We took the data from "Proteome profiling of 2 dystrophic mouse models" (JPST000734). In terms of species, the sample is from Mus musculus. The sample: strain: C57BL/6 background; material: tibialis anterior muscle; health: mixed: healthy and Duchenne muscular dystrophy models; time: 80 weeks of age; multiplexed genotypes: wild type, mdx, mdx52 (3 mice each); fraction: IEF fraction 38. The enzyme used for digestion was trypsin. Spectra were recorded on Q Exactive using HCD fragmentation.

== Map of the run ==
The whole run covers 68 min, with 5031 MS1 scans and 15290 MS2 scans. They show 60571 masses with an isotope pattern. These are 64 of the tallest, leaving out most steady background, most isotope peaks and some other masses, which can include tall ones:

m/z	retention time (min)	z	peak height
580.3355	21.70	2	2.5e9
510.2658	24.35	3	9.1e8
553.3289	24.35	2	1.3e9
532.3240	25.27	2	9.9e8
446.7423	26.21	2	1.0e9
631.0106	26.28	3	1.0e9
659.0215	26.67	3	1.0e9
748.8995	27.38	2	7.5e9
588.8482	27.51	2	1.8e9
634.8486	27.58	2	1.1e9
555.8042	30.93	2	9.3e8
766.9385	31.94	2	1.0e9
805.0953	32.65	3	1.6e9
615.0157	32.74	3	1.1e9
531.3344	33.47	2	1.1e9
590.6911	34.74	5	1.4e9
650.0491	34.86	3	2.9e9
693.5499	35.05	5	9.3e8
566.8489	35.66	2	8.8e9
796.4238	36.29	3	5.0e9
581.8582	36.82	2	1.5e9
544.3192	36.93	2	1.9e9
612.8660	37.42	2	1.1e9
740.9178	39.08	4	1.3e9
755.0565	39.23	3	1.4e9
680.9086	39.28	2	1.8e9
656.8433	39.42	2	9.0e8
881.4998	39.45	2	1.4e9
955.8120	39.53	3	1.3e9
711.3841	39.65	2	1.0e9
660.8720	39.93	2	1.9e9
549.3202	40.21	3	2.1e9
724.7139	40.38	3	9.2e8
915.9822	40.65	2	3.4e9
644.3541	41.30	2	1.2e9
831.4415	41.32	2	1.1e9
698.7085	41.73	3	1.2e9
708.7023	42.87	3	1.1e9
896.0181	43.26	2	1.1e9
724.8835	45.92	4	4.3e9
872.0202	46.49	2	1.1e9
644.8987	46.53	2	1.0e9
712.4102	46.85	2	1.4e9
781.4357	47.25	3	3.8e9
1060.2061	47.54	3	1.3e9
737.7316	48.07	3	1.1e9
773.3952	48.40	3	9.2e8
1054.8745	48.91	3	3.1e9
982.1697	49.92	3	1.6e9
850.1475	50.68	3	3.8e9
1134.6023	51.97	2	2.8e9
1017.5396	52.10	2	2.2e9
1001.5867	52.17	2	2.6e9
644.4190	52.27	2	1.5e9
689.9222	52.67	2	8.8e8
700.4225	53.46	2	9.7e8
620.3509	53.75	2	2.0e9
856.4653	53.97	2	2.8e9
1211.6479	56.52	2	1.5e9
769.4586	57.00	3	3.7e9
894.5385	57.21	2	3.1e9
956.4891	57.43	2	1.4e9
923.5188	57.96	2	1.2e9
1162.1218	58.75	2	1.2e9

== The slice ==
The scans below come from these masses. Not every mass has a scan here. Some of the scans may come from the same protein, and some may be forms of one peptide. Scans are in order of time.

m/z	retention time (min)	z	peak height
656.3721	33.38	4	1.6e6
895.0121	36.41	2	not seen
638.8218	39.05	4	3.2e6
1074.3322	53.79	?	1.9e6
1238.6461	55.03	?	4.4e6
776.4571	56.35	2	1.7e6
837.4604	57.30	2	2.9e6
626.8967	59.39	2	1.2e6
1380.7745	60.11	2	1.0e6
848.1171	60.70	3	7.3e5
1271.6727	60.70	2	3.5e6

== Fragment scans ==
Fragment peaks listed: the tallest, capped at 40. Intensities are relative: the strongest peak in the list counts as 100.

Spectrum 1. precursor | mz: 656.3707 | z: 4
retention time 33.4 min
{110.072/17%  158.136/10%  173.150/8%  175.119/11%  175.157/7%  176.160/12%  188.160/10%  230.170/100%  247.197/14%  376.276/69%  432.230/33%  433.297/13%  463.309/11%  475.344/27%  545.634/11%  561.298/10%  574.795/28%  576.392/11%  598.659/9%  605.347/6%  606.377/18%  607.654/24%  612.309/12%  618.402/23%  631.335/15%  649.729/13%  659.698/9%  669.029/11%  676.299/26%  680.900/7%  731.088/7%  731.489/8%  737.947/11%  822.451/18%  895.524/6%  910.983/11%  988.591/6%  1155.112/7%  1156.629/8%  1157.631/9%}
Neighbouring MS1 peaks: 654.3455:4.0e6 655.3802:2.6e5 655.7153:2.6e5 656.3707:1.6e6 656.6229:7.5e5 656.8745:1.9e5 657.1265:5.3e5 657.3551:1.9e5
Peptide call: [TMT6plex]-SDEDK[TMT6plex]DK[TMT6plex]EGEALE[Methyl]VK[TMT6plex]
Conf.: 0.90
Protein: Mitochondrial import receptor subunit TOM70 (Tomm70, Q9CZW5)
Matched peaks: 230.170 cleaved tag; 376.276 y1; 432.230 b2; 475.344 y2; 545.634 b8+++; 574.795 b6++; 607.654 b10+++; 618.402 y3; 631.335 b11+++; 649.729 y11+++; 669.029 b12+++; 676.299 b4; 731.088 y13+++; 731.489 y4; 737.947 y9++; 910.983 b10++; 988.591 y7

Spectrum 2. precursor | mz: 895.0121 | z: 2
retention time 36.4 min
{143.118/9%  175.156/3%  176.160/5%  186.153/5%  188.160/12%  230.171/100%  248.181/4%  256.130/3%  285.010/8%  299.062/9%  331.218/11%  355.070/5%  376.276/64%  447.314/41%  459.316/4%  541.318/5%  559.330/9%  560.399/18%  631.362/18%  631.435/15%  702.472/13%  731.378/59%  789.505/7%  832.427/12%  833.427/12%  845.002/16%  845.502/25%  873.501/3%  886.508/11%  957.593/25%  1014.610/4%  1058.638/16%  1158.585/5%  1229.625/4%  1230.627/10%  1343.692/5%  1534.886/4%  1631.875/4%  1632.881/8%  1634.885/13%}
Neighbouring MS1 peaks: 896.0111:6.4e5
Peptide call: [TMT6plex]-TK[Succinyl]GDTPASAALAK[TMT6plex]
Conf.: 0.90
Protein: a variant or close relative of MICOS complex subunit Mic60 (Immt, Q8CAQ8)
Matched peaks: 230.171 cleaved tag; 256.130 internal-PAS; 331.218 b1; 376.276 y1; 447.314 y2; 541.318 b2-H2O; 559.330 b2; 560.399 y3; 631.435 y4; 702.472 y5; 731.378 b4; 789.505 y6; 832.427 b5; 833.427 b5 M+1; 957.593 y8; 1058.638 y9; 1158.585 b9; 1229.625 b10

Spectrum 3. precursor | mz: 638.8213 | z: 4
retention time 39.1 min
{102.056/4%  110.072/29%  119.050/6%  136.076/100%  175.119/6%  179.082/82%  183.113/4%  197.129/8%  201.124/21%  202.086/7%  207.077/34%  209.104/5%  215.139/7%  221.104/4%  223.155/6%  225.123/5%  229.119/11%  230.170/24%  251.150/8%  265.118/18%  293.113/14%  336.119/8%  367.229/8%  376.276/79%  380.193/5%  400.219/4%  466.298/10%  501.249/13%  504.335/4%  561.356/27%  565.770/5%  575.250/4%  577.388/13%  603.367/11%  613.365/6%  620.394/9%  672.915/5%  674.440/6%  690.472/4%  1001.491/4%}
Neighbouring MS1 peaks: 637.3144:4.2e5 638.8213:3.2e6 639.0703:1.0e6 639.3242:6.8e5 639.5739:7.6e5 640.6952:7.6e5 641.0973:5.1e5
Peptide call: [TMT6plex]-HVFGESDELIGQK[Succinyl]VSHALAEG
Conf.: 0.35
Protein: Triosephosphate isomerase (Tpi1, P17751), if the peptide is right
Matched peaks: 102.056 Imm-E; 110.072 Imm-H; 230.170 cleaved tag; 367.229 b1; 400.219 b5++; 466.298 b2; 501.249 b7++; 565.770 b8++; 613.365 b3; 1001.491 b7

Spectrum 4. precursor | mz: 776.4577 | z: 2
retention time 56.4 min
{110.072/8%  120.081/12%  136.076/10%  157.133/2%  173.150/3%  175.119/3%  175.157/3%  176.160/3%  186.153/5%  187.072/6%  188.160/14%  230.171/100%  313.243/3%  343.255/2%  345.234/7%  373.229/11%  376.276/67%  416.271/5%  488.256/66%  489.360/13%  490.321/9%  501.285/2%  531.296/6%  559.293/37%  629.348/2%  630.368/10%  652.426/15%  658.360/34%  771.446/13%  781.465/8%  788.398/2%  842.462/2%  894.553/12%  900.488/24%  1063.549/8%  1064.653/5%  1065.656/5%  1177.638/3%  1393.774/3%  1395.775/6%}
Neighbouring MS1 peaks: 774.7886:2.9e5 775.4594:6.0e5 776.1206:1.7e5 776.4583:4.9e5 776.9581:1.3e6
Peptide call: [TMT6plex]-E[Methyl]DAVLEYLK[TMT6plex]
Conf.: 0.90
Protein: Moesin (Msn, P26041)
Matched peaks: 136.076 Imm-Y; 187.072 internal-DA; 230.171 cleaved tag; 345.234 a1; 373.229 b1; 376.276 y1; 488.256 b2; 489.360 y2; 531.296 a3; 559.293 b3; 630.368 a4; 652.426 y3; 658.360 b4; 771.446 b5; 781.465 y4; 894.553 y5; 900.488 b6; 1063.549 b7; 1064.653 y7; 1065.656 y7 M+1

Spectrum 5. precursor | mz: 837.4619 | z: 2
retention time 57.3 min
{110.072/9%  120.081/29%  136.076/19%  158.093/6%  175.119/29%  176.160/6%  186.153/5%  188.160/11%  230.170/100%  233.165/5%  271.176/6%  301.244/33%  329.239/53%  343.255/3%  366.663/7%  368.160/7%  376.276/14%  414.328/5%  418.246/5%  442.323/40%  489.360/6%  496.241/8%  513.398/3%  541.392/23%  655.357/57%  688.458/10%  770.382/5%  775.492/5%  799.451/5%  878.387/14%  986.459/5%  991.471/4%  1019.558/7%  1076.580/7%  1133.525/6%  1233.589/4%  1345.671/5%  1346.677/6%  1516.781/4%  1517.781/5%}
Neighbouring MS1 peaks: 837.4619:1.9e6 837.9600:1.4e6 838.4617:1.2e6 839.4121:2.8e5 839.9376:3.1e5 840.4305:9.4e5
Peptide call: [TMT6plex]-VLVFSEDGYFLR
Conf.: 0.99
Protein: NHL repeat-containing protein 3 (Nhlrc3, Q8CCH2)
Matched peaks: 120.081 Imm-F; 136.076 Imm-Y; 158.093 y1-NH3; 175.119 y1; 230.170 cleaved tag; 271.176 y2-NH3; 301.244 a1; 329.239 b1; 368.160 internal-GYF; 414.328 a2; 418.246 y3-NH3; 442.323 b2; 513.398 a3; 541.392 b3; 655.357 y5; 688.458 b4; 770.382 y6; 775.492 b5; 986.459 y8; 1019.558 b7; 1076.580 b8; 1133.525 y9; 1345.671 y11; 1346.677 y11 M+1

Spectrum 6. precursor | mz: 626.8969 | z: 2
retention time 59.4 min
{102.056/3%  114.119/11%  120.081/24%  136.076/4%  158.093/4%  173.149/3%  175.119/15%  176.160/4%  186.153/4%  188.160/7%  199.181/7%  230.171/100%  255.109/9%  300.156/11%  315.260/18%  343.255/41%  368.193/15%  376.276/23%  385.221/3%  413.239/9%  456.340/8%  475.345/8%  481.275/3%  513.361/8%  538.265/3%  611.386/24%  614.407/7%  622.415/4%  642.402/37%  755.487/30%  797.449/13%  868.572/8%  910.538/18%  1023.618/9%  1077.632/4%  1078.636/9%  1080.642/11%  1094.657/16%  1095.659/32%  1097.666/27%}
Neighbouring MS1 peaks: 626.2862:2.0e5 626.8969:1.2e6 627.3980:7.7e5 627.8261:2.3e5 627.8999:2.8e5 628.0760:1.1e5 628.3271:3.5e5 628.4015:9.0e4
Peptide call: [TMT6plex]-LLGELILD[Dehydrated]R
Conf.: 0.85
Protein: Calcium-binding protein 39-like (Cab39l, Q9DB16) (or a close relative)
Matched peaks: 102.056 Imm-E; 158.093 y1-NH3; 175.119 y1; 230.171 cleaved tag; 255.109 y2-NH3; 300.156 internal-LGE; 315.260 a1; 343.255 b1; 368.193 y3-NH3; 385.221 y3; 413.239 internal-LGEL; 456.340 b2; 481.275 y4-NH3; 513.361 b3; 611.386 y5; 614.407 a4; 642.402 b4; 755.487 b5; 797.449 y7; 868.572 b6; 910.538 y8

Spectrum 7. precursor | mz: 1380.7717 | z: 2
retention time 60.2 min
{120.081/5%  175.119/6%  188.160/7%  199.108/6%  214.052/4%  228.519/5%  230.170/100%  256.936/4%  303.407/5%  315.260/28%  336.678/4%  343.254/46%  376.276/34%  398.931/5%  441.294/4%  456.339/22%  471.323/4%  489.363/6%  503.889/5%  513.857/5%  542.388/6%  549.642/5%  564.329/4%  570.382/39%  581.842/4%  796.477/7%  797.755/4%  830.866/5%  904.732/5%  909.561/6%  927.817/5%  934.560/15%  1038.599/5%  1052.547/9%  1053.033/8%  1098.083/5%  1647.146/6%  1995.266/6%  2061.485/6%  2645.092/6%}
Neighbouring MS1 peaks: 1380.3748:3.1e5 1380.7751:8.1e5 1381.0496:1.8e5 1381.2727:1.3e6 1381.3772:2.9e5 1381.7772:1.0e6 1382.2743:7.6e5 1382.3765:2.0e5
Peptide call: [TMT6plex]-LLNPEIEAEQILM[Oxidation]SPNSFIK[TMT6plex]
Conf.: 0.90
Protein: Nuclear pore membrane glycoprotein 210 (Nup210, Q9QY81)
Matched peaks: 120.081 Imm-F; 230.170 cleaved tag; 315.260 a1; 343.254 b1; 376.276 y1; 456.339 b2; 489.363 y2; 542.388 a3; 570.382 b3; 796.477 b5; 909.561 b6; 934.560 y6; 1038.599 b7

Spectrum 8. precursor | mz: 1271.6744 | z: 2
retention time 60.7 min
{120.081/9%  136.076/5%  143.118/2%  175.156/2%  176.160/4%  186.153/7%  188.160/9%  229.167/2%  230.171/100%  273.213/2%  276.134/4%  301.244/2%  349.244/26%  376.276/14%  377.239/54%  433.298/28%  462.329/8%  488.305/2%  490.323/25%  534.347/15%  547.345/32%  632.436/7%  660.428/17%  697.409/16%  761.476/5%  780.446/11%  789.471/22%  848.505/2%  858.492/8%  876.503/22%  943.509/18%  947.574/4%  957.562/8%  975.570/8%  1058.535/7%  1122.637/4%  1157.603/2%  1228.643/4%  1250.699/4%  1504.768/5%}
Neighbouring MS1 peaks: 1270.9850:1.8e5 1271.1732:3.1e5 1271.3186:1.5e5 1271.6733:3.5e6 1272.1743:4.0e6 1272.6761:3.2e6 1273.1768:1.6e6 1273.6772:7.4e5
Peptide call: [TMT6plex]-FIGLESVFQAVDYM[Oxidation]YTGK[TMT6plex]
Conf.: 0.99
Protein: Prostaglandin reductase-3 (Ptgr3, Q8BGC4)
Matched peaks: 120.081 Imm-F; 136.076 Imm-Y; 230.171 cleaved tag; 276.134 internal-FQ; 349.244 a1; 376.276 y1; 377.239 b1; 433.298 y2; 462.329 a2; 490.323 b2; 534.347 y3; 547.345 b3; 632.436 a4; 660.428 b4; 697.409 y4; 761.476 a5; 780.446 y5-CH4SO; 789.471 b5; 848.505 a6; 858.492 b6-H2O; 876.503 b6; 943.509 y6-CH4SO; 947.574 a7; 957.562 b7-H2O; 975.570 b7; 1058.535 y7-CH4SO; 1122.637 b8; 1157.603 y8-CH4SO; 1228.643 y9-CH4SO; 1250.699 b9

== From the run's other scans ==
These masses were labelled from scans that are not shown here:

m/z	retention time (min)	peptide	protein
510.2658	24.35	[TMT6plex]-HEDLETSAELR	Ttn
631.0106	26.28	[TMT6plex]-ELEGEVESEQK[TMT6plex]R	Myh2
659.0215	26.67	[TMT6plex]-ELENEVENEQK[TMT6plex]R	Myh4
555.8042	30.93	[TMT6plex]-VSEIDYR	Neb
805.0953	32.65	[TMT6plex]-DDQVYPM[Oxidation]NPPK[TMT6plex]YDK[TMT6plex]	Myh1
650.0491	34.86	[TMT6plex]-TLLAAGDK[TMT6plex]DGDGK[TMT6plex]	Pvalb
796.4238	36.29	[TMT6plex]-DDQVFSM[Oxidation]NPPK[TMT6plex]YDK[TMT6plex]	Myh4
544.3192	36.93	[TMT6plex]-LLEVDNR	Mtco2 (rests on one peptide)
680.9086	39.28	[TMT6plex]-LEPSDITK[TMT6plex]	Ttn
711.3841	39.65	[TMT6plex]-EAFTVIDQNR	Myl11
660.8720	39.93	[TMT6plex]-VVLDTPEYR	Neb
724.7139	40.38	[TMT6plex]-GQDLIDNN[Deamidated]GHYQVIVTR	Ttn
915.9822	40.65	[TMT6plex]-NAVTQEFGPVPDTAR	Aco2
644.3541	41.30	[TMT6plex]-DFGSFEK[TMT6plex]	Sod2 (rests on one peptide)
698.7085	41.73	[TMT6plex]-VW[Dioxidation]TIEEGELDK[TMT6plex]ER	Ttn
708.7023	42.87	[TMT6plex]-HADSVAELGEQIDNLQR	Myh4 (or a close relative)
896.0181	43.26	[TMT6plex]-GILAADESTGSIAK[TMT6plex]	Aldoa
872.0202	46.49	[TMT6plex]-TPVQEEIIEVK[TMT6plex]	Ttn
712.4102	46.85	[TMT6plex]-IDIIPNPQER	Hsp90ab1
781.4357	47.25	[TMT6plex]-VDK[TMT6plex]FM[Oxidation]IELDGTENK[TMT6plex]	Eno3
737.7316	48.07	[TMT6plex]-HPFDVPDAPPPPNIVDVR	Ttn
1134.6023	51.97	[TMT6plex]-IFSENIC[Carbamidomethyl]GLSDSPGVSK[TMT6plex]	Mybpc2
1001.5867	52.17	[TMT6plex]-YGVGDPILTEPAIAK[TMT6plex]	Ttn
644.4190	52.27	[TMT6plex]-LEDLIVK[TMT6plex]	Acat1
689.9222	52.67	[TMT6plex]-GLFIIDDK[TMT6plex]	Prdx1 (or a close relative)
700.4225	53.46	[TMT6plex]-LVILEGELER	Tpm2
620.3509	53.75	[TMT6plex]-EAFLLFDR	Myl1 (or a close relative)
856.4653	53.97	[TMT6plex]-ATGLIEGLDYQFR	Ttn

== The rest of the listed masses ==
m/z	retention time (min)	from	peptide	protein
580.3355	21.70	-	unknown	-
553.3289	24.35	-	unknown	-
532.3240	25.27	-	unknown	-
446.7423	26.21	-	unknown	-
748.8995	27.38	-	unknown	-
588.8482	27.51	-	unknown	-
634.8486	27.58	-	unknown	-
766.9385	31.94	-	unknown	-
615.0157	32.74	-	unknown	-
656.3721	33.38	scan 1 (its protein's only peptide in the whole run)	[TMT6plex]-SDEDK[TMT6plex]DK[TMT6plex]EGEALE[Methyl]VK[TMT6plex]	Tomm70 (rests on one peptide)
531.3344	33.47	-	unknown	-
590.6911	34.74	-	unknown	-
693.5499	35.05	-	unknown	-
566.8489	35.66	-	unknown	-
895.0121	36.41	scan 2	[TMT6plex]-TK[Succinyl]GDTPASAALAK[TMT6plex]	a variant or close relative of Immt
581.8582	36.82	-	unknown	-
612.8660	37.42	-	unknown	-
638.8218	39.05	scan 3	[TMT6plex]-HVFGESDELIGQK[Succinyl]VSHALAEG (only a guess)	Tpi1, if the peptide is right
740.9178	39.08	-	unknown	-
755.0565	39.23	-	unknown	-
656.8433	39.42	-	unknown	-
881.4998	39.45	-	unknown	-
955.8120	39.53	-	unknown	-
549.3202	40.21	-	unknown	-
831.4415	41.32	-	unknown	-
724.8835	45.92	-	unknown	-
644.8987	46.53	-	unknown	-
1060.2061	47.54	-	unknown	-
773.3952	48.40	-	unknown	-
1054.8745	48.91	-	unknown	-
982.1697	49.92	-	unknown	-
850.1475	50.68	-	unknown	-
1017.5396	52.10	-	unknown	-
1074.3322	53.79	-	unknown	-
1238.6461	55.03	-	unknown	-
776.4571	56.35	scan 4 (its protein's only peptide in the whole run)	[TMT6plex]-E[Methyl]DAVLEYLK[TMT6plex]	Msn (rests on one peptide)
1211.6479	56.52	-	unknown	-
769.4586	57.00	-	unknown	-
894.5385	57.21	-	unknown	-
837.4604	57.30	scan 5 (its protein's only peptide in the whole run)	[TMT6plex]-VLVFSEDGYFLR	Nhlrc3 (rests on one peptide)
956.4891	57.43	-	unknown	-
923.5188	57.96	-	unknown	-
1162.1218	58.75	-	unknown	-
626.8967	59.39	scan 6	[TMT6plex]-LLGELILD[Dehydrated]R	Cab39l (or a close relative)
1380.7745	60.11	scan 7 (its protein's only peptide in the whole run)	[TMT6plex]-LLNPEIEAEQILM[Oxidation]SPNSFIK[TMT6plex]	Nup210 (rests on one peptide)
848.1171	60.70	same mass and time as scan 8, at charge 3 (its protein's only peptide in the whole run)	[TMT6plex]-FIGLESVFQAVDYM[Oxidation]YTGK[TMT6plex]	Ptgr3 (rests on one peptide)
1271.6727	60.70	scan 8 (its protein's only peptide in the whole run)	[TMT6plex]-FIGLESVFQAVDYM[Oxidation]YTGK[TMT6plex]	Ptgr3 (rests on one peptide)